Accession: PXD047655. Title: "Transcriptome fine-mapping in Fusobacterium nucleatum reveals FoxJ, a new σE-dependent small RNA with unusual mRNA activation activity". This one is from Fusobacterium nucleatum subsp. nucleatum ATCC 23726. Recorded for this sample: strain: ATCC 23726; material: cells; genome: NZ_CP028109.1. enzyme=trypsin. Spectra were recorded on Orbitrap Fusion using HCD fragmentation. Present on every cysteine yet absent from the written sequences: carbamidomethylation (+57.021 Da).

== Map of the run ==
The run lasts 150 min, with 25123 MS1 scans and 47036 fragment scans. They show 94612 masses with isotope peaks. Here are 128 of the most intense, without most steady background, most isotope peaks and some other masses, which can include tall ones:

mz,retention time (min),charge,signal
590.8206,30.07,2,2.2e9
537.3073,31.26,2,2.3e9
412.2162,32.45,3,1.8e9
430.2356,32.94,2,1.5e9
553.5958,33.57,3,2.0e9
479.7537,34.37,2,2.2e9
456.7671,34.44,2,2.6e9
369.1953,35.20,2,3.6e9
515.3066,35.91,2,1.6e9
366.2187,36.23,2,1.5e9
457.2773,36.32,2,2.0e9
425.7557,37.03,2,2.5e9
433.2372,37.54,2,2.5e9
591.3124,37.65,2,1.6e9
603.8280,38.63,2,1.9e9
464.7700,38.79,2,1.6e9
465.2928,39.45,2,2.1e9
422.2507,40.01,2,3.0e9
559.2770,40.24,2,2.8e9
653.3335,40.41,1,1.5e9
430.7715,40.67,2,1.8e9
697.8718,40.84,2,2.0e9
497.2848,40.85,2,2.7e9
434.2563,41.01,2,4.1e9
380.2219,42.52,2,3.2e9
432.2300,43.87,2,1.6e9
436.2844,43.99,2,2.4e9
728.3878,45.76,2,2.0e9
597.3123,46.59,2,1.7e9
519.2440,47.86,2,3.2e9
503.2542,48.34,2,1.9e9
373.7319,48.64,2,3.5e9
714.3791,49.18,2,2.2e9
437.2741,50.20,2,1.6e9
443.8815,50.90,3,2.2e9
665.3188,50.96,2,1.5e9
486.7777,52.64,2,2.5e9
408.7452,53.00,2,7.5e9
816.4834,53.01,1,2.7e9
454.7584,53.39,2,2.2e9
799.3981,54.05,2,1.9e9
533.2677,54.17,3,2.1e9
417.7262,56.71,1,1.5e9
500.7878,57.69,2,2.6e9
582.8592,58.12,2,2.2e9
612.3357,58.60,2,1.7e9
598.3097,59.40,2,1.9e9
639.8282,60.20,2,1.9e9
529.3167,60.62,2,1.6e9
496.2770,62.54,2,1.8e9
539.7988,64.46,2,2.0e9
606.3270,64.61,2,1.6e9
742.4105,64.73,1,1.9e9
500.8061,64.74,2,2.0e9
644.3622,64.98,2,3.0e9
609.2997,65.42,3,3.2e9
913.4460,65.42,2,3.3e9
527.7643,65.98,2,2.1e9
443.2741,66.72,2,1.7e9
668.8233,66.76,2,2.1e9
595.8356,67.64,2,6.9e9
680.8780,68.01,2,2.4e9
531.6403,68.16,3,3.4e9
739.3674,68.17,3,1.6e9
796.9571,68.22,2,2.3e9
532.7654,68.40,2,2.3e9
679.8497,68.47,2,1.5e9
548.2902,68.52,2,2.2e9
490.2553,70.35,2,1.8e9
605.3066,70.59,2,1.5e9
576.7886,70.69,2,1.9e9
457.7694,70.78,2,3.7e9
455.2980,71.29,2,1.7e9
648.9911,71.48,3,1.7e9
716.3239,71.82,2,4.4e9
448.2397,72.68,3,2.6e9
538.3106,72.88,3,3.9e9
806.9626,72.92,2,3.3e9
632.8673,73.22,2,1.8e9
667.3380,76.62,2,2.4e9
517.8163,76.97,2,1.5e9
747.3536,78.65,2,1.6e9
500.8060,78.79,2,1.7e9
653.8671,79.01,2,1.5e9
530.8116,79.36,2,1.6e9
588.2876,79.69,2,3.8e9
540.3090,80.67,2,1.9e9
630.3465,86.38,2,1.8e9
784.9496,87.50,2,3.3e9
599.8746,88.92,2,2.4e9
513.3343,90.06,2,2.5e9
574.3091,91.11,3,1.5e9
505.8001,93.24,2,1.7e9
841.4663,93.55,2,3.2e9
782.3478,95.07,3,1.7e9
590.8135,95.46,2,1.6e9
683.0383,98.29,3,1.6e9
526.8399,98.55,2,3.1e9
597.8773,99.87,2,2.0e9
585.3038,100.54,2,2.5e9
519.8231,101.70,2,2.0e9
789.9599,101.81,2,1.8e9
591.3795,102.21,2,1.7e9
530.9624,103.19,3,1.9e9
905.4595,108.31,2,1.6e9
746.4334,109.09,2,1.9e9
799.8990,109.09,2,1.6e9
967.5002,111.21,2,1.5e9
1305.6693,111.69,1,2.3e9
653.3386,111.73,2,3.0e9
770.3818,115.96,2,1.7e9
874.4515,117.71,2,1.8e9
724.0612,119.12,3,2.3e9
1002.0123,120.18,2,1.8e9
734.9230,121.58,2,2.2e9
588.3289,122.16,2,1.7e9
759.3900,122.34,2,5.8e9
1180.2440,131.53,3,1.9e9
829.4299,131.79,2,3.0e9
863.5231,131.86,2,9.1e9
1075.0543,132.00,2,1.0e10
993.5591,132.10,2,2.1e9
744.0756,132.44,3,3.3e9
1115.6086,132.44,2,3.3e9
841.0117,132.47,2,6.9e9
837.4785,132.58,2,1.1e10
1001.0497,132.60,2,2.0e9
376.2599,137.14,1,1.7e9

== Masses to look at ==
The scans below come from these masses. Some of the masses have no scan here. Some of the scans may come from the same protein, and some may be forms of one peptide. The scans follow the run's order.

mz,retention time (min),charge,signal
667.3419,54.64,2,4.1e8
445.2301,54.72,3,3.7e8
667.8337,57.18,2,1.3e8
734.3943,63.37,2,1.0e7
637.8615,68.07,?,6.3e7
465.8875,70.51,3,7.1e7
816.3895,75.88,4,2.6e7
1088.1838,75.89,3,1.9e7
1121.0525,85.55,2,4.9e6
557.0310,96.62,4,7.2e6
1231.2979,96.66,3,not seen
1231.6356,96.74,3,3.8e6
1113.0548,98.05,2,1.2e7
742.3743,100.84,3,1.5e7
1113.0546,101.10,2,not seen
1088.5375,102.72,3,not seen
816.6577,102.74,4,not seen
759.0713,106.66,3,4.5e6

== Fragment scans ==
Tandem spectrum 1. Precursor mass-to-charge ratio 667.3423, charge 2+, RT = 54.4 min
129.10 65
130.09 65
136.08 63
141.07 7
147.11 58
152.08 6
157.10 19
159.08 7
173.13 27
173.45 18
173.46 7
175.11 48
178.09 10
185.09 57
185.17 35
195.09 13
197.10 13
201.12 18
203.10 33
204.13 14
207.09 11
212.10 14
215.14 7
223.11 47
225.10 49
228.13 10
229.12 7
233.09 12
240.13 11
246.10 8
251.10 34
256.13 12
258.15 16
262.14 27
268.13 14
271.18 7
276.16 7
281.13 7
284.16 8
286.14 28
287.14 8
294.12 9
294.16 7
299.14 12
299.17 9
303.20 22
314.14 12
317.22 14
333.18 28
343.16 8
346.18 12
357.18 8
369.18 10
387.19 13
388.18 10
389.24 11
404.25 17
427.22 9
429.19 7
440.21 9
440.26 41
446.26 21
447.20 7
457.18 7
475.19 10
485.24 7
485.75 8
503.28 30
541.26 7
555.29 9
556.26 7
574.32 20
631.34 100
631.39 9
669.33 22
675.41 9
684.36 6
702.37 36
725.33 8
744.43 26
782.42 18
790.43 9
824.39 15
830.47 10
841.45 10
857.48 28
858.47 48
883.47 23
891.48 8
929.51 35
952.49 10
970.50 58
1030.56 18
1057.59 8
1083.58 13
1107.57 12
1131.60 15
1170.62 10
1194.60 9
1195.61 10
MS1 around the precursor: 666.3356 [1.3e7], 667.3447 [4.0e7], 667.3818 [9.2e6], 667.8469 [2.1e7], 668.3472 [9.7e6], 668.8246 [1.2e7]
Peaks accounted for: 147.11 = y1 +K, 303.20 = y3 +GV, 440.26 = y4 +H, 555.29 = y5 +D, 669.33 = y6 +N, 782.42 = y7 +L, 883.47 = y8 +T, 970.50 = y9 +S, 485.75 = y9++, 1083.58 = y10 +I, 1170.62 = y11 +S, 251.10 = b2 +YS, 129.10 = y1-H2O, 130.09 = y1-NH3, 952.49 = y9-H2O, 233.09 = b2-H2O, 346.18 = b3-H2O, 223.11 = a2, 294.16 = int HGV, 343.16 = int LND, 136.08 = immonium Y
Putative peptide: YSISTLNDHGVK, probability 99%
From: D-galactose/methyl-galactoside binding periplasmic protein MglB (mglB, D5RD12)
Further peaks fit a co-eluting peptide: HSSYPNSLEGLK, charge 2, m/z 666.33; its peaks: 225.10 = b2, 317.22 = y3, 446.26 = y4, 475.19 = b4, 857.48 = y8, 1107.57 = y10, 1194.60 = y11

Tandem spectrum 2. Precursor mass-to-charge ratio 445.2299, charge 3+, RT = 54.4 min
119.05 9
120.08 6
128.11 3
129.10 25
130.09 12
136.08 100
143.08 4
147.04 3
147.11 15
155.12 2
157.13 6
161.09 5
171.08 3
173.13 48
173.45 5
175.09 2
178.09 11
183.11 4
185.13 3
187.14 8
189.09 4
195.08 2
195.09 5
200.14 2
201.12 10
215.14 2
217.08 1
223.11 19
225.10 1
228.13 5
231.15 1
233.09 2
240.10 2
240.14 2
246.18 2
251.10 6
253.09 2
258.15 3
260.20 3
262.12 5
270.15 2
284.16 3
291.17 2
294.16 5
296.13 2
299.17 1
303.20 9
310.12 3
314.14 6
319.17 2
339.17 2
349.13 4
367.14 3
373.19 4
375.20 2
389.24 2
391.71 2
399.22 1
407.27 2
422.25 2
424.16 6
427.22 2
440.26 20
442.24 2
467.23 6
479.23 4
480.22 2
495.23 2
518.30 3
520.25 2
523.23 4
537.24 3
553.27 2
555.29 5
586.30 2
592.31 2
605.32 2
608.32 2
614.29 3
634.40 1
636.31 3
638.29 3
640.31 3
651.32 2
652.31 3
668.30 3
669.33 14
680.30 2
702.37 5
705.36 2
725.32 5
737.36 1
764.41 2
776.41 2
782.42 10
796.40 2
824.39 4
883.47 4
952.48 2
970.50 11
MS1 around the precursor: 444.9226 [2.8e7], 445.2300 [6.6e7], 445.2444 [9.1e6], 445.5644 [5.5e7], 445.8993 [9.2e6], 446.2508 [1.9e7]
Same neutral mass as scan 1, in a different charge state and at about the same time. Shared peaks include that scan's y1, y3, y4, y5, y6, y7, y8 and y9.
Peaks accounted for: 147.11 = y1 +K, 246.18 = y2 +V, 303.20 = y3 +G, 440.26 = y4 +H, 555.29 = y5 +D, 669.33 = y6 +N, 782.42 = y7 +L, 391.71 = y7++, 883.47 = y8 +T, 442.24 = y8++, 970.50 = y9 +S, 251.10 = b2 +YS, 129.10 = y1-H2O, 130.09 = y1-NH3, 422.25 = y4-H2O, 651.32 = y6-H2O, 652.31 = y6-NH3, 764.41 = y7-H2O, 952.48 = y9-H2O, 233.09 = b2-H2O, 223.11 = a2, 161.09 = int ST-CO, 171.08 = int ST-H2O, 173.13 = int SI-CO, 183.11 = int SI-H2O, 187.14 = int TL-CO, 189.09 = int ST, 195.09 = int HG, 200.14 = int LN-CO, 201.12 = int SI, 215.14 = int TL, 225.10 = int DH-CO, 228.13 = int LN, 253.09 = int DH, 294.16 = int HGV, 310.12 = int DHG, 367.14 = int NDH, 424.16 = int NDHG, 480.22 = int LNDH, 136.08 = immonium Y
Putative peptide: YSISTLNDHGVK, probability 99%
From: D-galactose/methyl-galactoside binding periplasmic protein MglB (mglB, D5RD12)

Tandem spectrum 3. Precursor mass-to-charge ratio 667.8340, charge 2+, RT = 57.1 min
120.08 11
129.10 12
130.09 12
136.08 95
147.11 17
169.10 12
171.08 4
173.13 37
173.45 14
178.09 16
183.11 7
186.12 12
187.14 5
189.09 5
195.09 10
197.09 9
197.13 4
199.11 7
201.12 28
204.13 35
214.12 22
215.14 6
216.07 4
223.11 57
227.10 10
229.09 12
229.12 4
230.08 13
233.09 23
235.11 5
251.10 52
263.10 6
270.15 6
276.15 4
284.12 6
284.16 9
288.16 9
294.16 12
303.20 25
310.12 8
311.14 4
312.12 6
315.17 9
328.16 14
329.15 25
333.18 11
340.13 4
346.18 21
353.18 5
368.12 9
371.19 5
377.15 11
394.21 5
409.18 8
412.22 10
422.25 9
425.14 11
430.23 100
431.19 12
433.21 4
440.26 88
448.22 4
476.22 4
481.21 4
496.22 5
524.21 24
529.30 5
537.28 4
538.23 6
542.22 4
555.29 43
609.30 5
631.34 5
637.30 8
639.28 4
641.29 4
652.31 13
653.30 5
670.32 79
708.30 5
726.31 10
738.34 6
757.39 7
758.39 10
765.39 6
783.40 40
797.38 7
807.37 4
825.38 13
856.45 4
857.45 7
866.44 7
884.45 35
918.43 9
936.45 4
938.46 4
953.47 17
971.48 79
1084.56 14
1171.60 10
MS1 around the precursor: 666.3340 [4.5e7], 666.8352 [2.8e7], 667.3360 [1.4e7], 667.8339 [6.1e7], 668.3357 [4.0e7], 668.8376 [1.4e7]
Relative to scan 1, this peptide measures about 0.98 Da heavier. Recurring here: that scan's b2, y1, y3, y4 and y5. Moved by the same mass: scan 1's y6 to 670.32, y7 to 783.40, y8 to 884.45, y9 to 971.48, y10 to 1084.56.
Peaks accounted for: 147.11 = y1 +K, 303.20 = y3 +GV, 440.26 = y4 +H, 555.29 = y5 +D, 670.32 = y6 +N(+0.98), 783.40 = y7 +L, 884.45 = y8 +T, 971.48 = y9 +S, 1084.56 = y10 +I, 1171.60 = y11 +S, 251.10 = b2 +YS, 129.10 = y1-H2O, 130.09 = y1-NH3, 422.25 = y4-H2O, 537.28 = y5-H2O, 652.31 = y6-H2O, 765.39 = y7-H2O, 866.44 = y8-H2O, 953.47 = y9-H2O, 233.09 = b2-H2O, 346.18 = b3-H2O, 433.21 = b4-H2O, 223.11 = a2, 171.08 = int ST-H2O, 173.13 = int SI-CO, 183.11 = int SI-H2O, 187.14 = int TL-CO, 189.09 = int ST, 195.09 = int HG, 197.13 = int TL-H2O, 201.12 = int SI, 215.14 = int TL, 229.12 = int LN(+0.98), 270.15 = int SIS-H2O, 288.16 = int SIS, 294.16 = int HGV, 310.12 = int DHG, 368.12 = int N(+0.98)DH, 409.18 = int DHGV, 425.14 = int N(+0.98)DHG, 481.21 = int LN(+0.98)DH, 136.08 = immonium Y
Putative peptide: YSISTLN(+0.98)DHGVK, probability 95%
From: D-galactose/methyl-galactoside binding periplasmic protein MglB (mglB, D5RD12)

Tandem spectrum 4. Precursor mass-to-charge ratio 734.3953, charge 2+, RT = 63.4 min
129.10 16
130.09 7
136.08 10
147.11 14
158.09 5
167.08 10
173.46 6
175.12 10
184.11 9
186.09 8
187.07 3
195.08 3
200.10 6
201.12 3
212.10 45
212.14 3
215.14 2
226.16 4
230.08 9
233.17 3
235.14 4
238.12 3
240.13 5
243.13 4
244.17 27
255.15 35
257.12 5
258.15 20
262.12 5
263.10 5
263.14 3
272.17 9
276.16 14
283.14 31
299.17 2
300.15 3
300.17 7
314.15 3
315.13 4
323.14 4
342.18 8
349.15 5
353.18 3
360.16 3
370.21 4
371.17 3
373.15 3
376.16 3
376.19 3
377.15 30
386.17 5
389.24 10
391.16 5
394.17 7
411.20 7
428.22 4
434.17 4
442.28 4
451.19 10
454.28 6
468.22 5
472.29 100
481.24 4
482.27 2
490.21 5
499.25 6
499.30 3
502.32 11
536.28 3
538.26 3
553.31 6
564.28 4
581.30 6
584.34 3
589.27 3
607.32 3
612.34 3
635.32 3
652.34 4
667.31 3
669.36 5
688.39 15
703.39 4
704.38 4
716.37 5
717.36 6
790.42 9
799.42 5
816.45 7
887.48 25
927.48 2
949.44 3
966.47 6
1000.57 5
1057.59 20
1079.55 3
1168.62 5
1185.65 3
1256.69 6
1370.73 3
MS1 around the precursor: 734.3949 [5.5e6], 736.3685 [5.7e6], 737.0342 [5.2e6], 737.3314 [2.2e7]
Peaks accounted for: 147.11 = y1 +K, 276.16 = y2 +E, 389.24 = y3 +I, 502.32 = y4 +L, 688.39 = y6 +GE, 816.45 = y7 +Q, 887.48 = y8 +A, 1000.57 = y9 +I, 1057.59 = y10 +G, 1185.65 = y11 +Q, 1256.69 = y12 +A, 1370.73 = y13 +N, 212.10 = b2 +PN, 283.14 = b3 +A, 411.20 = b4 +Q, 468.22 = b5 +G, 581.30 = b6 +I, 652.34 = b7 +A, 966.47 = b10 +QGE, 1079.55 = b11 +L, 129.10 = y1-H2O, 130.09 = y1-NH3, 258.15 = y2-H2O, 799.42 = y7-NH3, 1168.62 = y11-NH3, 195.08 = b2-NH3, 394.17 = b4-NH3, 451.19 = b5-NH3, 564.28 = b6-NH3, 635.32 = b7-NH3, 949.44 = b10-NH3, 184.11 = a2, 255.15 = a3, 553.31 = a6, 158.09 = int NA-CO, 186.09 = int NA, 187.07 = int GE, 200.10 = int AQ, 215.14 = int EL-CO, 243.13 = int EL, 257.12 = int AQG, 299.17 = int QGI, 300.15 = int GEL, 314.15 = int NAQ, 315.13 = int QGE, 370.21 = int AQGI, 371.17 = int NAQG, 386.17 = int AQGE, 428.22 = int QGEL
Putative peptide: PNAQGIAQGELIEK, probability 99%
From: D-galactose/methyl-galactoside binding periplasmic protein MglB (mglB, D5RD12)

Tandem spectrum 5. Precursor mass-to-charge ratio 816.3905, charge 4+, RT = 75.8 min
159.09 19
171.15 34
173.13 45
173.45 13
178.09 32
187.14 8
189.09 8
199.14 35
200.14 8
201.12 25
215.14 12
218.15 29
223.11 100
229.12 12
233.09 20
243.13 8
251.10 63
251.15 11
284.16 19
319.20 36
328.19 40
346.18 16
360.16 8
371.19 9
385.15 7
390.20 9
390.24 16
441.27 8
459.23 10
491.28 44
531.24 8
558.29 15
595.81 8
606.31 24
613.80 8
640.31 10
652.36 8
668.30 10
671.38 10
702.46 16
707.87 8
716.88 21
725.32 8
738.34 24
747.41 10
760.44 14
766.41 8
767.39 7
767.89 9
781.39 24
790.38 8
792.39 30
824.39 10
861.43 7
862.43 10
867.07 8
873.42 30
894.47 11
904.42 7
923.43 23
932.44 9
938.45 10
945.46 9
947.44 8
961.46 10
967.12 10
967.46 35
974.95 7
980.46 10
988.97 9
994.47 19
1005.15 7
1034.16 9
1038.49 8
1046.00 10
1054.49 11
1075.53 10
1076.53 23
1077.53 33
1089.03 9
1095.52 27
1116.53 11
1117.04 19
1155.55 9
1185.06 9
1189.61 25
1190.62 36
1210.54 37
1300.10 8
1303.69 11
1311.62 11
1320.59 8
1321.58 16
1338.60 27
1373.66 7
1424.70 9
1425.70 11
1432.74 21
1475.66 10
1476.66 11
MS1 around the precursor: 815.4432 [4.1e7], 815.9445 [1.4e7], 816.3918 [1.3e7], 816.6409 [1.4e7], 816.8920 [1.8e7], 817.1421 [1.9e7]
Peaks accounted for: 218.15 = y2 +AK, 319.20 = y3 +T, 390.24 = y4 +A, 491.28 = y5 +T, 606.31 = y6 +D, 792.39 = y7 +W, 923.43 = y8 +M, 994.47 = y9 +A, 1095.52 = y10 +T, 1210.54 = y11 +D, 1338.60 = y12 +Q, 1475.66 = y13 +H, 738.34 = y13++, 1038.49 = y18++, 1116.53 = y20++ +GV, 1185.06 = y21++ +H, 790.38 = y21+++, 904.42 = y24+++ +LND, 967.12 = y26+++ +ST, 251.10 = b2 +YS, 824.39 = b22+++, 200.14 = y2-H2O, 201.12 = y2-NH3, 1320.59 = y12-H2O, 1321.58 = y12-NH3, 233.09 = b2-H2O, 346.18 = b3-H2O, 223.11 = a2, 187.14 = int TL-CO, 189.09 = int ST, 215.14 = int TL, 243.13 = int EL, 251.15 = int LH, 159.09 = immonium W, 1117.04 = y20++ isotope, 1476.66 = y13 isotope
Putative peptide: YSISTLNDHGVKTEELHQDTAMWDTATAK, probability 99%
From: D-galactose/methyl-galactoside binding periplasmic protein MglB (mglB, D5RD12)
Further peaks fit a co-eluting peptide: VVEILDVDKVEGADK, charge 2, m/z 814.94; its peaks: 199.14 = b2, 328.19 = b3, 390.20 = y4, 441.27 = b4, 1075.53 = y10

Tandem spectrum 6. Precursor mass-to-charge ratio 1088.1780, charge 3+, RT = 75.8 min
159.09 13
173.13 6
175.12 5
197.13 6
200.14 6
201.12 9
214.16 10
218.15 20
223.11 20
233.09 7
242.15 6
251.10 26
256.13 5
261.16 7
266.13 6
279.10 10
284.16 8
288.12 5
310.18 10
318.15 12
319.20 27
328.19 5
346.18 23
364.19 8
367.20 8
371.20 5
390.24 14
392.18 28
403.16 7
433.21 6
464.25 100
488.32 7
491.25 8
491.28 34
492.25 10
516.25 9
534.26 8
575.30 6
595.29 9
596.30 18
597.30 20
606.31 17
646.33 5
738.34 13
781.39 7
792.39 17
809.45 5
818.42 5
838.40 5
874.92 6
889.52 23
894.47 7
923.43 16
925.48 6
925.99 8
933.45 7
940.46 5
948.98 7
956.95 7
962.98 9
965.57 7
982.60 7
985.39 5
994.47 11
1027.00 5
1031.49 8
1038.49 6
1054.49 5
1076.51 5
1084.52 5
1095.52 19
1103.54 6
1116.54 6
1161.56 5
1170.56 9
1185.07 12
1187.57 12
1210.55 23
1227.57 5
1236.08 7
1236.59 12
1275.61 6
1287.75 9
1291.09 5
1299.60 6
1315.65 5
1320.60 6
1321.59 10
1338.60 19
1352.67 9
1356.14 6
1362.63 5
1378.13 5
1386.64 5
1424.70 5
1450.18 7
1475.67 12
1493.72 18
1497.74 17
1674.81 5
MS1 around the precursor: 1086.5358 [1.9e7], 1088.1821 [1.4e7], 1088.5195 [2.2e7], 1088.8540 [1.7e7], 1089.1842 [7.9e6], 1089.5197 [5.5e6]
The same neutral mass as scan 5, at another charge and at about the same time. Shared peaks include that scan's y10, y11, y12, y13, y13++, y18++, y20++ and y21++.
Peaks accounted for: 218.15 = y2 +AK, 319.20 = y3 +T, 390.24 = y4 +A, 491.28 = y5 +T, 606.31 = y6 +D, 792.39 = y7 +W, 923.43 = y8 +M, 994.47 = y9 +A, 1095.52 = y10 +T, 1210.55 = y11 +D, 1338.60 = y12 +Q, 1475.67 = y13 +H, 738.34 = y13++, 1038.49 = y18++, 1116.54 = y20++ +GV, 1185.07 = y21++ +H, 1299.60 = y23++ +ND, 1356.14 = y24++ +L, 1450.18 = y26++ +ST, 251.10 = b2 +YS, 364.19 = b3 +I, 1031.49 = b9, 516.25 = b9++, 1187.57 = b11 +GV, 1674.81 = b15, 962.98 = b17++ +LH, 1027.00 = b18++ +Q, 1084.52 = b19++ +D, 1170.56 = b21++ +TA, 1236.08 = b22++ +M, 1386.64 = b24++ +WD, 200.14 = y2-H2O, 201.12 = y2-NH3, 1320.60 = y12-H2O, 1321.59 = y12-NH3, 1291.09 = y23-NH3++, 233.09 = b2-H2O, 346.18 = b3-H2O, 433.21 = b4-H2O, 534.26 = b5-H2O, 1161.56 = b21-H2O++, 1227.57 = b22-NH3++, 1378.13 = b24-NH3++, 223.11 = a2, 266.13 = int HQ, 288.12 = int DTA, 403.16 = int WDT, 159.09 = immonium W, 1236.59 = b22++ isotope
Putative peptide: YSISTLNDHGVKTEELHQDTAMWDTATAK, probability 99%
From: D-galactose/methyl-galactoside binding periplasmic protein MglB (mglB, D5RD12)

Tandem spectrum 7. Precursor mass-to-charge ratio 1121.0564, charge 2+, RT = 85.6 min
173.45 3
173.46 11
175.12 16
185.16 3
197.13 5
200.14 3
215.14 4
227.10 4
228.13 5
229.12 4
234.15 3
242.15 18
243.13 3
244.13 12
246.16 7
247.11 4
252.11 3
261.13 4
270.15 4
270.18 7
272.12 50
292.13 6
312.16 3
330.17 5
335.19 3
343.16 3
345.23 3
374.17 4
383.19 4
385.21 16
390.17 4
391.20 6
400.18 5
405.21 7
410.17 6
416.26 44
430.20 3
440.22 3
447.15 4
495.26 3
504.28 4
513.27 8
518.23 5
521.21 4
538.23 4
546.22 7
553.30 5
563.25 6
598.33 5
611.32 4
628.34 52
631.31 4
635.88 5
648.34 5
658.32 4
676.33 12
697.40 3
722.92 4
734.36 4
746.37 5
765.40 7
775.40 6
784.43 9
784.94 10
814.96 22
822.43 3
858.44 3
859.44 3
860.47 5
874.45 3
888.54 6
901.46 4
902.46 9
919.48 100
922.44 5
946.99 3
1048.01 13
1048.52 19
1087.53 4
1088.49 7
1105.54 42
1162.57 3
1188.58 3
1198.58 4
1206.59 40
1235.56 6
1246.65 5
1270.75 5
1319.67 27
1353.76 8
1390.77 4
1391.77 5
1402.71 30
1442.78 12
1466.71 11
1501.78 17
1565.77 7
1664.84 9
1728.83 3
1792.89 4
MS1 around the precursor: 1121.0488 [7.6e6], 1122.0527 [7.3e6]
Peaks accounted for: 175.12 = y1 +R, 246.16 = y2 +A, 345.23 = y3 +V, 416.26 = y4 +A, 628.34 = y6 +PD, 765.40 = y7 +H, 822.43 = y8 +G, 919.48 = y9 +P, 1048.52 = y10 +E, 1105.54 = y11 +G, 1206.59 = y12 +T, 1319.67 = y13 +L, 1466.71 = y14 +M(+15.99), 1565.77 = y15 +V, 1728.83 = y16 +Y, 272.12 = b3 +DGV, 385.21 = b4 +I, 513.27 = b5 +Q, 676.33 = b6 +Y, 775.40 = b7 +V, 922.44 = b8 +M(+15.99), 611.32 = y6-NH3, 901.46 = y9-H2O, 902.46 = y9-NH3, 1087.53 = y11-H2O, 1188.58 = y12-H2O, 1402.71 = y14-CH4SO, 1501.78 = y15-CH4SO, 1664.84 = y16-CH4SO, 1792.89 = y17-CH4SO, 495.26 = b5-H2O, 658.32 = b6-H2O, 858.44 = b8-CH4SO, 244.13 = a3, 648.34 = a6, 197.13 = int LT-H2O, 215.14 = int LT, 227.10 = int EP, 242.15 = int IQ, 247.11 = int VM(+15.99), 261.13 = int M(+15.99)L, 270.18 = int GVI, 292.13 = int QY, 383.19 = int PDAV, 391.20 = int QYV, 405.21 = int IQY, 410.17 = int YVM(+15.99), 504.28 = int VIQY, 538.23 = int QYVM(+15.99), 859.44 = b8-CH4SO isotope
Putative peptide: DGVIQYVM(+15.99)LTGEPGHPDAVAR, probability 99%
From: D-galactose/methyl-galactoside binding periplasmic protein MglB (mglB, D5RD12)

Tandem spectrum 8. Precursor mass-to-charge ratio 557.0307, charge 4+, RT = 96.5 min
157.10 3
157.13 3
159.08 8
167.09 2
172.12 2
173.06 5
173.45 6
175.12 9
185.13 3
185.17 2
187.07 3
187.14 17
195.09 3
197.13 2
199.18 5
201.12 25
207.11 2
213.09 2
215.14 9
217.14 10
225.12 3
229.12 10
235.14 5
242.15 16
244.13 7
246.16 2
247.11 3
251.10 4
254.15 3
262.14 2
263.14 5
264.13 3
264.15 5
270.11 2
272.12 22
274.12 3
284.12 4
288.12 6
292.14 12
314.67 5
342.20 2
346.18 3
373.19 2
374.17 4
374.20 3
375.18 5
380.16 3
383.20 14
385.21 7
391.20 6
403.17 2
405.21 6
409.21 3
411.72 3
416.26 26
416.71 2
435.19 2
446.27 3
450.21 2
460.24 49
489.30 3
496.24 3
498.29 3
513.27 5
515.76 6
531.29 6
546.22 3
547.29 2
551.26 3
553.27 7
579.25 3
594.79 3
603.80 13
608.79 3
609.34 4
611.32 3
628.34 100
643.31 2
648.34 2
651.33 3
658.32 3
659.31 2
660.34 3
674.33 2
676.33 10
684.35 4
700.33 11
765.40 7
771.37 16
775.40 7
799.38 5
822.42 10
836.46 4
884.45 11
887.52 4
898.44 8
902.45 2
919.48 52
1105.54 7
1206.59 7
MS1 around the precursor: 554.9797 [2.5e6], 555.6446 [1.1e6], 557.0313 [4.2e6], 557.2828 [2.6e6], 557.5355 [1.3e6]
Relative to scan 7, this peptide measures about 16.00 Da lighter. Recurring here: scan 7's y2, y4, y6, y7, y8, y9, y11 and y12.
Peaks accounted for: 175.12 = y1 +R, 246.16 = y2 +A, 416.26 = y4 +AV, 531.29 = y5 +D, 628.34 = y6 +P, 314.67 = y6++, 765.40 = y7 +H, 383.20 = y7++, 822.42 = y8 +G, 411.72 = y8++, 919.48 = y9 +P, 460.24 = y9++, 1105.54 = y11 +GE, 553.27 = y11++, 1206.59 = y12 +T, 603.80 = y12++, 660.34 = y13++ +L, 173.06 = b2 +DG, 272.12 = b3 +V, 385.21 = b4 +I, 513.27 = b5 +Q, 676.33 = b6 +Y, 775.40 = b7 +V, 611.32 = y6-NH3, 374.20 = y7-H2O++, 902.45 = y9-NH3, 515.76 = y10-H2O++, 594.79 = y12-H2O++, 651.33 = y13-H2O++, 496.24 = b5-NH3, 658.32 = b6-H2O, 659.31 = b6-NH3, 244.13 = a3, 648.34 = a6, 157.10 = int GV, 159.08 = int TG, 167.09 = int GH-CO, 187.07 = int GE, 187.14 = int LT-CO, 195.09 = int GH, 197.13 = int LT-H2O, 213.09 = int PD, 215.14 = int LT, 235.14 = int YV-CO, 242.15 = int IQ, 263.14 = int YV, 270.11 = int TGE-H2O, 284.12 = int GEP, 288.12 = int TGE, 292.14 = int PGH, 346.18 = int MLT, 391.20 = int QYV, 405.21 = int IQY
Putative peptide: DGVIQYVMLTGEPGHPDAVAR, probability 99%
From: D-galactose/methyl-galactoside binding periplasmic protein MglB (mglB, D5RD12)

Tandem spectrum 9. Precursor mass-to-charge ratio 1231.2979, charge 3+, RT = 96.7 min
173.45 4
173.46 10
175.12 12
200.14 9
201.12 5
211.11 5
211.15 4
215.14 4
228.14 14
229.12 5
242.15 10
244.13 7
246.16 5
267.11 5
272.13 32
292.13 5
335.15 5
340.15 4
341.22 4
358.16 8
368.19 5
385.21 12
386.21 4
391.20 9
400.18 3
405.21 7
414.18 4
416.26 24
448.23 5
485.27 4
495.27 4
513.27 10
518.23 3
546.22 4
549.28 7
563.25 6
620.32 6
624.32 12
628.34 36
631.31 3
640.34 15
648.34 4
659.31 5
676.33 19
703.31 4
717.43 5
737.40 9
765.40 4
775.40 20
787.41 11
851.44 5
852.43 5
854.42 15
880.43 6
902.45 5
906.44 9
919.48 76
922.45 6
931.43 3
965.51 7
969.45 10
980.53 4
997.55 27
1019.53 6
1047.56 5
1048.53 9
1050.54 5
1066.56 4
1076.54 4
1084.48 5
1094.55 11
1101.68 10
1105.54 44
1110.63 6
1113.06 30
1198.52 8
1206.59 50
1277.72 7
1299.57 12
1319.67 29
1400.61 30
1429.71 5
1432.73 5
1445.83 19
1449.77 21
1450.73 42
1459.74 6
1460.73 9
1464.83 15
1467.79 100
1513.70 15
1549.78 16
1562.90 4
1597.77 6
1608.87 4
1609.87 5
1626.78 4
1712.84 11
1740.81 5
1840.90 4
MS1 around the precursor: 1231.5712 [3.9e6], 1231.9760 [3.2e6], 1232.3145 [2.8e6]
Peaks accounted for: 175.12 = y1 +R, 246.16 = y2 +A, 416.26 = y4 +AV, 628.34 = y6 +PD, 765.40 = y7 +H, 919.48 = y9 +PG, 1048.53 = y10 +E, 1105.54 = y11 +G, 1206.59 = y12 +T, 1319.67 = y13 +L, 1450.73 = y14 +M, 1549.78 = y15 +V, 775.40 = y15++, 1712.84 = y16 +Y, 1840.90 = y17 +Q, 1113.06 = y21++, 902.45 = y9-NH3, 242.15 = int AVA, 272.13 = int DGV, 341.22 = int VIQ, 385.21 = int DGVI, 391.20 = int QYV, 405.21 = int IQY
Putative peptide: LWKENPDLDLNKDGVIQYVMLTGEPGHPDAVAR with an M+1 precursor, probability 85%
From: D-galactose/methyl-galactoside binding periplasmic protein MglB (mglB, D5RD12)

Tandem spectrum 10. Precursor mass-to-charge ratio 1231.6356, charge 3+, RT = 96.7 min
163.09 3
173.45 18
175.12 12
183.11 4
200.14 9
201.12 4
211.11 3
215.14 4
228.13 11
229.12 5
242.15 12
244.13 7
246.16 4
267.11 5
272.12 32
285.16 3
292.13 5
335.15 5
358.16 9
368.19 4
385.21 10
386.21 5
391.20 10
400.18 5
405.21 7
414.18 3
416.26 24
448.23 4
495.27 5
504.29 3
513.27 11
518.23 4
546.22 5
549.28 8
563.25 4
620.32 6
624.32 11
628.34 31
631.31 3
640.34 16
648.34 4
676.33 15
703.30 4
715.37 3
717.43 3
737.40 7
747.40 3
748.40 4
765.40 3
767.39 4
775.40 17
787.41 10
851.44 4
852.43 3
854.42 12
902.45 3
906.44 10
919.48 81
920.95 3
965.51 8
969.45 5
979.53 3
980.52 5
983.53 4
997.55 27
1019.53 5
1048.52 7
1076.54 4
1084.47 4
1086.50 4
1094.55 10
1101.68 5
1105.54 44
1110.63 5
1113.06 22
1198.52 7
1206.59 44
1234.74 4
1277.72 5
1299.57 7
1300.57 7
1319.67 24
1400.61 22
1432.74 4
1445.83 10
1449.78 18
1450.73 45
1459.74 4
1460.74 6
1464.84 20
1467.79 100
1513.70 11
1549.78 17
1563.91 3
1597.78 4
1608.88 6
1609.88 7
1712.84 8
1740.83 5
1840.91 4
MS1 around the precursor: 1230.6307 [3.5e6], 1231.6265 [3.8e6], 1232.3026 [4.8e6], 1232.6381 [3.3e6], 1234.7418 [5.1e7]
Peaks accounted for: 175.12 = y1 +R, 246.16 = y2 +A, 416.26 = y4 +AV, 628.34 = y6 +PD, 765.40 = y7 +H, 919.48 = y9 +PG, 1048.52 = y10 +E, 1105.54 = y11 +G, 1206.59 = y12 +T, 1319.67 = y13 +L, 1450.73 = y14 +M, 1549.78 = y15 +V, 775.40 = y15++, 1712.84 = y16 +Y, 1840.91 = y17 +Q, 920.95 = y17++, 1113.06 = y21++, 902.45 = y9-NH3, 242.15 = int AVA, 272.12 = int DGV, 385.21 = int DGVI, 391.20 = int QYV, 405.21 = int IQY, 504.29 = int VIQY
Putative peptide: LWKENPDLDLNKDGVIQYVMLTGEPGHPDAVAR with an M+2 precursor, probability 85%
From: D-galactose/methyl-galactoside binding periplasmic protein MglB (mglB, D5RD12)

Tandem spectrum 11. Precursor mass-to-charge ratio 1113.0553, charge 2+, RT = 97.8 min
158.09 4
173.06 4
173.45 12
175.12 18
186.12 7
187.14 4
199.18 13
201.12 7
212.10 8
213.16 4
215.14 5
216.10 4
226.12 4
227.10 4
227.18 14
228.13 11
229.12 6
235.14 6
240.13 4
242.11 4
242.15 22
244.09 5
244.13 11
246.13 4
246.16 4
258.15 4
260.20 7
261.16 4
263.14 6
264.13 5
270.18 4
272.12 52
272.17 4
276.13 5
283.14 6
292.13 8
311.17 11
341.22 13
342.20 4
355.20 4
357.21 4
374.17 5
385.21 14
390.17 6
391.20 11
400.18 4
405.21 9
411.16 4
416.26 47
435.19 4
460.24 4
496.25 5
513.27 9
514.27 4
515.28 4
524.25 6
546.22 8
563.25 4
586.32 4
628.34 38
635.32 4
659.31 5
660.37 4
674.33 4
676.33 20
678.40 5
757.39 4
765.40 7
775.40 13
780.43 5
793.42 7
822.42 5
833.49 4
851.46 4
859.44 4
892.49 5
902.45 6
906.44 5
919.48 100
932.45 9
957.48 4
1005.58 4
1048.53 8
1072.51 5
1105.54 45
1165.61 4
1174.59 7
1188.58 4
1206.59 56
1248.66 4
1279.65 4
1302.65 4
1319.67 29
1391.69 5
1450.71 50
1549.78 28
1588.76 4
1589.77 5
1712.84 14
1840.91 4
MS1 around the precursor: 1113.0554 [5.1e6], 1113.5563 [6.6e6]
The same neutral mass as scan 8, in a different charge state. Recurring here: that scan's y2, y4, y6, y7, y8, y9, y11 and y12.
Peaks accounted for: 175.12 = y1 +R, 246.16 = y2 +A, 416.26 = y4 +AV, 628.34 = y6 +PD, 765.40 = y7 +H, 822.42 = y8 +G, 919.48 = y9 +P, 1048.53 = y10 +E, 1105.54 = y11 +G, 1206.59 = y12 +T, 1319.67 = y13 +L, 1450.71 = y14 +M, 1549.78 = y15 +V, 1712.84 = y16 +Y, 1840.91 = y17 +Q, 173.06 = b2 +DG, 272.12 = b3 +V, 385.21 = b4 +I, 513.27 = b5 +Q, 676.33 = b6 +Y, 775.40 = b7 +V, 906.44 = b8 +M, 158.09 = y1-NH3, 514.27 = y5-NH3, 902.45 = y9-NH3, 1188.58 = y12-H2O, 1302.65 = y13-NH3, 659.31 = b6-NH3, 757.39 = b7-H2O, 244.13 = a3, 357.21 = a4, 187.14 = int LT-CO, 213.16 = int VI, 215.14 = int LT, 227.10 = int EP, 235.14 = int YV-CO, 242.15 = int IQ, 263.14 = int YV, 264.13 = int QY-CO, 270.18 = int GVI, 292.13 = int QY, 341.22 = int VIQ, 391.20 = int QYV, 405.21 = int IQY
Putative peptide: DGVIQYVMLTGEPGHPDAVAR, probability 99%
From: D-galactose/methyl-galactoside binding periplasmic protein MglB (mglB, D5RD12)

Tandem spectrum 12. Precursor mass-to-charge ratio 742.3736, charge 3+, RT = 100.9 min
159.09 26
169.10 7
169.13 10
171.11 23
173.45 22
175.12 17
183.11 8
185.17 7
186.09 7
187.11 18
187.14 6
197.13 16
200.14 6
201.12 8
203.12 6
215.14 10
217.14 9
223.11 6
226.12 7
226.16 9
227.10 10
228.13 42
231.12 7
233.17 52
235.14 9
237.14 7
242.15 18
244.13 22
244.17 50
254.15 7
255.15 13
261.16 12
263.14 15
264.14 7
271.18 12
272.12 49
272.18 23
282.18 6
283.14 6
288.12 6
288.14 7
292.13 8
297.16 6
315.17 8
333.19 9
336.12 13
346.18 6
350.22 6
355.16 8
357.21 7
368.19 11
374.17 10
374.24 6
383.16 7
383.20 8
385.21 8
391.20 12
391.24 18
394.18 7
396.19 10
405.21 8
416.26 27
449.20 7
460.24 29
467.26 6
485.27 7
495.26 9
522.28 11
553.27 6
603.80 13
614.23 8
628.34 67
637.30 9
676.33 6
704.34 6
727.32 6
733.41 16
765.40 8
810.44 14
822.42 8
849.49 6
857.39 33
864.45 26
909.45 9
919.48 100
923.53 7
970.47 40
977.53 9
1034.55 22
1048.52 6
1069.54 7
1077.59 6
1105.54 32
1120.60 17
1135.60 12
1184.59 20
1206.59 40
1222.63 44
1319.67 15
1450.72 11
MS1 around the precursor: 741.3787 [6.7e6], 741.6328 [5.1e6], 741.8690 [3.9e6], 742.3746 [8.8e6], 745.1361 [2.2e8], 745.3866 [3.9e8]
Same neutral mass as scan 11, at another charge, but 3 min later. Recurring here: scan 11's y7, y8, y9, y10, y11, y12, y13 and y14.
Peaks accounted for: 175.12 = y1 +R, 416.26 = y4 +AVA, 628.34 = y6 +PD, 765.40 = y7 +H, 383.20 = y7++, 822.42 = y8 +G, 919.48 = y9 +P, 460.24 = y9++, 1048.52 = y10 +E, 1105.54 = y11 +G, 553.27 = y11++, 1206.59 = y12 +T, 603.80 = y12++, 1319.67 = y13 +L, 1450.72 = y14 +M, 272.12 = b3 +DGV, 385.21 = b4 +I, 676.33 = b6 +QY, 495.26 = b5-H2O, 244.13 = a3, 357.21 = a4, 242.15 = int AVA, 288.12 = int TGE, 346.18 = int MLT, 391.20 = int QYV, 394.18 = int YVM, 405.21 = int IQY
Putative peptide: DGVIQYVMLTGEPGHPDAVAR, probability 99%
From: D-galactose/methyl-galactoside binding periplasmic protein MglB (mglB, D5RD12)

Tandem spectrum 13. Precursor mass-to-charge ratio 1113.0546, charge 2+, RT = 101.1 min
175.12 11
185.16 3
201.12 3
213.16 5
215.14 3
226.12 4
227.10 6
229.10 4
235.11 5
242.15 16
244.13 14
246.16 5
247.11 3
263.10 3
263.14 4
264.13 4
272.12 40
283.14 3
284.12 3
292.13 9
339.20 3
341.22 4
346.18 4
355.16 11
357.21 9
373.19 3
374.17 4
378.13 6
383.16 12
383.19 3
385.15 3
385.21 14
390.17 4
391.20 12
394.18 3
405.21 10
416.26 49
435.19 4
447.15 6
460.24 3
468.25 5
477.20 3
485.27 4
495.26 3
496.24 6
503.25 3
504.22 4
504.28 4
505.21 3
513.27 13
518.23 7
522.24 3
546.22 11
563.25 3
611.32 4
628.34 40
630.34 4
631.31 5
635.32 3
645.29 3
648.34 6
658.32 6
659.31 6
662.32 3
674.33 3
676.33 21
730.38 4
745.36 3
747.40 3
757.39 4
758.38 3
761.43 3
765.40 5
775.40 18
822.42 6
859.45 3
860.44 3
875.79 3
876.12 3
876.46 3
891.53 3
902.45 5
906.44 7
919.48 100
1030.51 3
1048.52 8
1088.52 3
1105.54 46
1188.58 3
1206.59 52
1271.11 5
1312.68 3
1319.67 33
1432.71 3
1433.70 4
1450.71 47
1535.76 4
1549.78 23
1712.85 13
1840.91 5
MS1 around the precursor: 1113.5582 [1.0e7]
Same neutral mass as scan 8, at another charge, but 5 min later. Shared peaks include that scan's y2, y4, y6, y7, y8, y9, y11 and y12.
Peaks accounted for: 175.12 = y1 +R, 246.16 = y2 +A, 416.26 = y4 +AV, 628.34 = y6 +PD, 765.40 = y7 +H, 822.42 = y8 +G, 919.48 = y9 +P, 1048.52 = y10 +E, 1105.54 = y11 +G, 1206.59 = y12 +T, 1319.67 = y13 +L, 1450.71 = y14 +M, 1549.78 = y15 +V, 1712.85 = y16 +Y, 1840.91 = y17 +Q, 272.12 = b3 +DGV, 385.21 = b4 +I, 513.27 = b5 +Q, 676.33 = b6 +Y, 775.40 = b7 +V, 906.44 = b8 +M, 611.32 = y6-NH3, 902.45 = y9-NH3, 1030.51 = y10-H2O, 1088.52 = y11-NH3, 1188.58 = y12-H2O, 1432.71 = y14-H2O, 1433.70 = y14-NH3, 495.26 = b5-H2O, 496.24 = b5-NH3, 658.32 = b6-H2O, 659.31 = b6-NH3, 757.39 = b7-H2O, 758.38 = b7-NH3, 244.13 = a3, 357.21 = a4, 485.27 = a5, 648.34 = a6, 747.40 = a7, 185.16 = int VI-CO, 213.16 = int VI, 215.14 = int LT, 227.10 = int EP, 242.15 = int IQ, 263.14 = int YV, 264.13 = int QY-CO, 284.12 = int GEP, 292.13 = int QY, 341.22 = int VIQ, 383.19 = int PDAV, 391.20 = int QYV, 394.18 = int YVM, 405.21 = int IQY, 504.22 = int PGHPD, 504.28 = int VIQY, 522.24 = int QYVM
Putative peptide: DGVIQYVMLTGEPGHPDAVAR, probability 99%
From: D-galactose/methyl-galactoside binding periplasmic protein MglB (mglB, D5RD12)

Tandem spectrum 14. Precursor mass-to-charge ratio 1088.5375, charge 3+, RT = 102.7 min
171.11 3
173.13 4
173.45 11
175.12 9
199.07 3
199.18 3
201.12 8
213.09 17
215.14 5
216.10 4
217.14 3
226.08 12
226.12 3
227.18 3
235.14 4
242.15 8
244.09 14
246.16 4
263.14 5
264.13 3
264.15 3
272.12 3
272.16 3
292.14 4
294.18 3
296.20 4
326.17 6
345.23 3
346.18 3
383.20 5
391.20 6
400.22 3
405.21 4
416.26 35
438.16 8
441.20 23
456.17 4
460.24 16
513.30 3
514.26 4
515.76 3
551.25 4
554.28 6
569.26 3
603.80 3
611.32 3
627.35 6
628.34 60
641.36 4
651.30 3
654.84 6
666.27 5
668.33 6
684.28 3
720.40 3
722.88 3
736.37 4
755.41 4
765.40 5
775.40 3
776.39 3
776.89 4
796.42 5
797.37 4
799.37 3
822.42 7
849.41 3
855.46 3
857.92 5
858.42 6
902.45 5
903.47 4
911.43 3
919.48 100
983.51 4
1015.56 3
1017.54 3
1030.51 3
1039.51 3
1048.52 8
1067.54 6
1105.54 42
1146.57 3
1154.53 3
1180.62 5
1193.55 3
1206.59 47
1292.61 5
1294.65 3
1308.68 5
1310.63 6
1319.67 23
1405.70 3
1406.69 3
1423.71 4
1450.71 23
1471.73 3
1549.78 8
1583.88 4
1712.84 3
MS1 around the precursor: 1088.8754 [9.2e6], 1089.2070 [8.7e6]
Against scan 12, this peptide measures about 1038.49 Da heavier. Recurring here: that scan's y9, y9++, y10, y11, y12, y12++, y13 and y14. Shifted by that mass: scan 12's b3 to 1310.63 (b12 here), b4 to 1423.71 (b13 here).
Peaks accounted for: 175.12 = y1 +R, 246.16 = y2 +A, 345.23 = y3 +V, 416.26 = y4 +A, 628.34 = y6 +PD, 765.40 = y7 +H, 383.20 = y7++, 822.42 = y8 +G, 919.48 = y9 +P, 460.24 = y9++, 1048.52 = y10 +E, 1105.54 = y11 +G, 1206.59 = y12 +T, 603.80 = y12++, 1319.67 = y13 +L, 1450.71 = y14 +M, 1549.78 = y15 +V, 775.40 = y15++, 1712.84 = y16 +Y, 244.09 = b2 +EN, 456.17 = b4 +PD, 569.26 = b5 +L, 684.28 = b6 +D, 797.37 = b7 +L, 1039.51 = b9 +NK, 1154.53 = b10 +D, 1310.63 = b12 +GV, 1423.71 = b13 +I, 776.39 = b14++ +Q, 857.92 = b15++ +Y, 514.26 = y5-NH3, 611.32 = y6-NH3, 902.45 = y9-NH3, 1030.51 = y10-H2O, 515.76 = y10-H2O++, 226.08 = b2-H2O, 438.16 = b4-H2O, 551.25 = b5-H2O, 666.27 = b6-H2O, 1193.55 = b11-H2O, 1292.61 = b12-H2O, 1405.70 = b13-H2O, 1406.69 = b13-NH3, 849.41 = b15-NH3++, 216.10 = a2, 171.11 = int AV, 213.09 = int PD, 215.14 = int LT, 235.14 = int YV-CO, 242.15 = int IQ, 263.14 = int YV, 272.12 = int DGV, 272.16 = int LTG, 292.14 = int PGH, 326.17 = int PDL, 346.18 = int MLT, 391.20 = int QYV, 400.22 = int KDGV, 405.21 = int IQY, 441.20 = int PDLD, 554.28 = int PDLDL, 668.33 = int PDLDLN, 776.89 = b14++ isotope, 858.42 = b15++ isotope
Putative peptide: ENPDLDLNKDGVIQYVMLTGEPGHPDAVAR, probability 99%
From: D-galactose/methyl-galactoside binding periplasmic protein MglB (mglB, D5RD12)

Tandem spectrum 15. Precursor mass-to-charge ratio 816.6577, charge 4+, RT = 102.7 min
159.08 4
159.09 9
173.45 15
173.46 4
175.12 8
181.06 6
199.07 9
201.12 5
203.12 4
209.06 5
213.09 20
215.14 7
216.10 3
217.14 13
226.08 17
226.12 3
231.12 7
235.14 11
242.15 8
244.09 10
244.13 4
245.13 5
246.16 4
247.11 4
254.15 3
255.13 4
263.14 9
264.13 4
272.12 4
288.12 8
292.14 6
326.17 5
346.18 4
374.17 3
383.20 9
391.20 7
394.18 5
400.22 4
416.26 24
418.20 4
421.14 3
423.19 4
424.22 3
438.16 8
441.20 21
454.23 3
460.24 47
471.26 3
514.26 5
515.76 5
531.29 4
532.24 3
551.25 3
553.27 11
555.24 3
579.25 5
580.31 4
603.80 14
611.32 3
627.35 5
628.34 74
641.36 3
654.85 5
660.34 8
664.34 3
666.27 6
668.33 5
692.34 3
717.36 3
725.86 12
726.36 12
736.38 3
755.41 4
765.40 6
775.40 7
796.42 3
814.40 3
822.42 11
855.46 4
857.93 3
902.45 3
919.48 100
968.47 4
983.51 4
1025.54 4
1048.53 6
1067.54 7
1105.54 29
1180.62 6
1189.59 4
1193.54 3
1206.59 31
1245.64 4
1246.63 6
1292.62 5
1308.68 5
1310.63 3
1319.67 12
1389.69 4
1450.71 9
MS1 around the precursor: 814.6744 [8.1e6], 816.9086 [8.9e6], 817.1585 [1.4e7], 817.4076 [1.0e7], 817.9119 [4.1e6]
The same neutral mass as scan 14, in a different charge state and at about the same time. The peaks in common include scan 14's y9++, y10, y11, y12, y12++, y13, y14 and y15++.
Peaks accounted for: 175.12 = y1 +R, 246.16 = y2 +A, 416.26 = y4 +AV, 531.29 = y5 +D, 628.34 = y6 +P, 765.40 = y7 +H, 383.20 = y7++, 822.42 = y8 +G, 919.48 = y9 +P, 460.24 = y9++, 1048.53 = y10 +E, 1105.54 = y11 +G, 553.27 = y11++, 1206.59 = y12 +T, 603.80 = y12++, 1319.67 = y13 +L, 660.34 = y13++, 1450.71 = y14 +M, 725.86 = y14++, 775.40 = y15++ +V, 244.09 = b2 +EN, 1310.63 = b12, 857.93 = b15++ +IQY, 514.26 = y5-NH3, 611.32 = y6-NH3, 902.45 = y9-NH3, 515.76 = y10-H2O++, 226.08 = b2-H2O, 438.16 = b4-H2O, 551.25 = b5-H2O, 666.27 = b6-H2O, 1193.54 = b11-H2O, 1292.62 = b12-H2O, 216.10 = a2, 159.08 = int TG, 203.12 = int VM-CO, 213.09 = int PD, 215.14 = int LT, 217.14 = int ML-CO, 231.12 = int VM, 235.14 = int YV-CO, 242.15 = int IQ, 244.13 = int KD, 245.13 = int ML, 263.14 = int YV, 272.12 = int DGV, 288.12 = int TGE, 292.14 = int PGH, 326.17 = int PDL, 346.18 = int MLT, 391.20 = int QYV, 394.18 = int YVM, 400.22 = int KDGV, 441.20 = int PDLD, 454.23 = int PDAVA, 471.26 = int DLNK, 668.33 = int PDLDLN, 726.36 = y14++ isotope
Putative peptide: ENPDLDLNKDGVIQYVMLTGEPGHPDAVAR, probability 99%
From: D-galactose/methyl-galactoside binding periplasmic protein MglB (mglB, D5RD12)

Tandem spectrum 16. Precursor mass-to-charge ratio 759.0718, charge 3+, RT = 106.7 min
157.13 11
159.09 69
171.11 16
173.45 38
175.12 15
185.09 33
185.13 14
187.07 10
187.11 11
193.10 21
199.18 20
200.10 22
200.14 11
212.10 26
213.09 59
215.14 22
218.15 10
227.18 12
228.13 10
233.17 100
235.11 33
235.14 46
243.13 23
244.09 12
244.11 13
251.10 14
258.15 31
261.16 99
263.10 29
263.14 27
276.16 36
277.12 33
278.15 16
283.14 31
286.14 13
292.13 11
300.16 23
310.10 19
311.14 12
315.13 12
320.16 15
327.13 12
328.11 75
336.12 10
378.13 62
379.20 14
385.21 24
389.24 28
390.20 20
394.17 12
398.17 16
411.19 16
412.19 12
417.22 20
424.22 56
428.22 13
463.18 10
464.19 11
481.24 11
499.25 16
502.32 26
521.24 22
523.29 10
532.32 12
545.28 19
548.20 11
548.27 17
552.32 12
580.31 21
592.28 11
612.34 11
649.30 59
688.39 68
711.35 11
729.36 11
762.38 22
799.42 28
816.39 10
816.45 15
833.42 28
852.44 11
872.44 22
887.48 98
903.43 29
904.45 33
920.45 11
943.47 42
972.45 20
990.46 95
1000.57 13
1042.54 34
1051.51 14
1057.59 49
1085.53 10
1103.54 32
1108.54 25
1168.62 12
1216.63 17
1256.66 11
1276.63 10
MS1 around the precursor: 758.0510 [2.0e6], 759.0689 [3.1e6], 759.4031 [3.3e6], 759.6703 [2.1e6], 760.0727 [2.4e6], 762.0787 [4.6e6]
Compared with scan 4, this peptide measures about 807.42 Da heavier. The peaks in common include scan 4's y2, y3, y4, y6, y7, y8, y9 and y10.
Peaks accounted for: 276.16 = y2 +EK, 389.24 = y3 +I, 502.32 = y4 +L, 688.39 = y6 +GE, 816.45 = y7 +Q, 887.48 = y8 +A, 1000.57 = y9 +I, 1057.59 = y10 +G, 261.16 = b2 +LF, 424.22 = b3 +Y, 523.29 = b4 +V, 580.31 = b5 +G, 258.15 = y2-H2O, 799.42 = y7-NH3, 1168.62 = y11-NH3, 233.17 = a2, 552.32 = a5, 283.14 = int PNA, 286.14 = int GID, 300.16 = int GEL, 315.13 = int QGE, 320.16 = int YVG, 327.13 = int DPN, 385.21 = int VGID, 398.17 = int DPNA, 428.22 = int QGEL
Putative peptide: LFYVGIDPNAQGIAQGELIEK, probability 99%
From: D-galactose/methyl-galactoside binding periplasmic protein MglB (mglB, D5RD12)

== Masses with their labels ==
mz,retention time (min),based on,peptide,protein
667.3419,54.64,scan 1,YSISTLNDHGVK,mglB
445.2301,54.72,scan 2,YSISTLNDHGVK,mglB
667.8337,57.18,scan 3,YSISTLN(+0.98)DHGVK,mglB
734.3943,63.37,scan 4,PNAQGIAQGELIEK,mglB
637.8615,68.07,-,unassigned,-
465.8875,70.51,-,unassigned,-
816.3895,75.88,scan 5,YSISTLNDHGVKTEELHQDTAMWDTATAK,mglB
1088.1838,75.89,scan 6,YSISTLNDHGVKTEELHQDTAMWDTATAK,mglB
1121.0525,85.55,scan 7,DGVIQYVM(+15.99)LTGEPGHPDAVAR,mglB
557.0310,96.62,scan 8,DGVIQYVMLTGEPGHPDAVAR,mglB
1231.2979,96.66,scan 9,LWKENPDLDLNKDGVIQYVMLTGEPGHPDAVAR with an M+1 precursor,mglB
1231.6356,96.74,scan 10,LWKENPDLDLNKDGVIQYVMLTGEPGHPDAVAR with an M+2 precursor,mglB
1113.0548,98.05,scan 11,DGVIQYVMLTGEPGHPDAVAR,mglB
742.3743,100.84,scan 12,DGVIQYVMLTGEPGHPDAVAR,mglB
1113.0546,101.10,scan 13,DGVIQYVMLTGEPGHPDAVAR,mglB
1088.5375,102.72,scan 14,ENPDLDLNKDGVIQYVMLTGEPGHPDAVAR,mglB
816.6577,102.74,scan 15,ENPDLDLNKDGVIQYVMLTGEPGHPDAVAR,mglB
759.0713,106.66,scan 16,LFYVGIDPNAQGIAQGELIEK,mglB

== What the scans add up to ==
- Scans 1, 2, 3, 4, 5, 6, 7, 8, 9, 10, 11, 12, 13, 14, 15 and 16: 7 peptides of D-galactose/methyl-galactoside binding periplasmic protein MglB (mglB, D5RD12). These scans cover residues 140-193 and 196-224 of its 341 residues.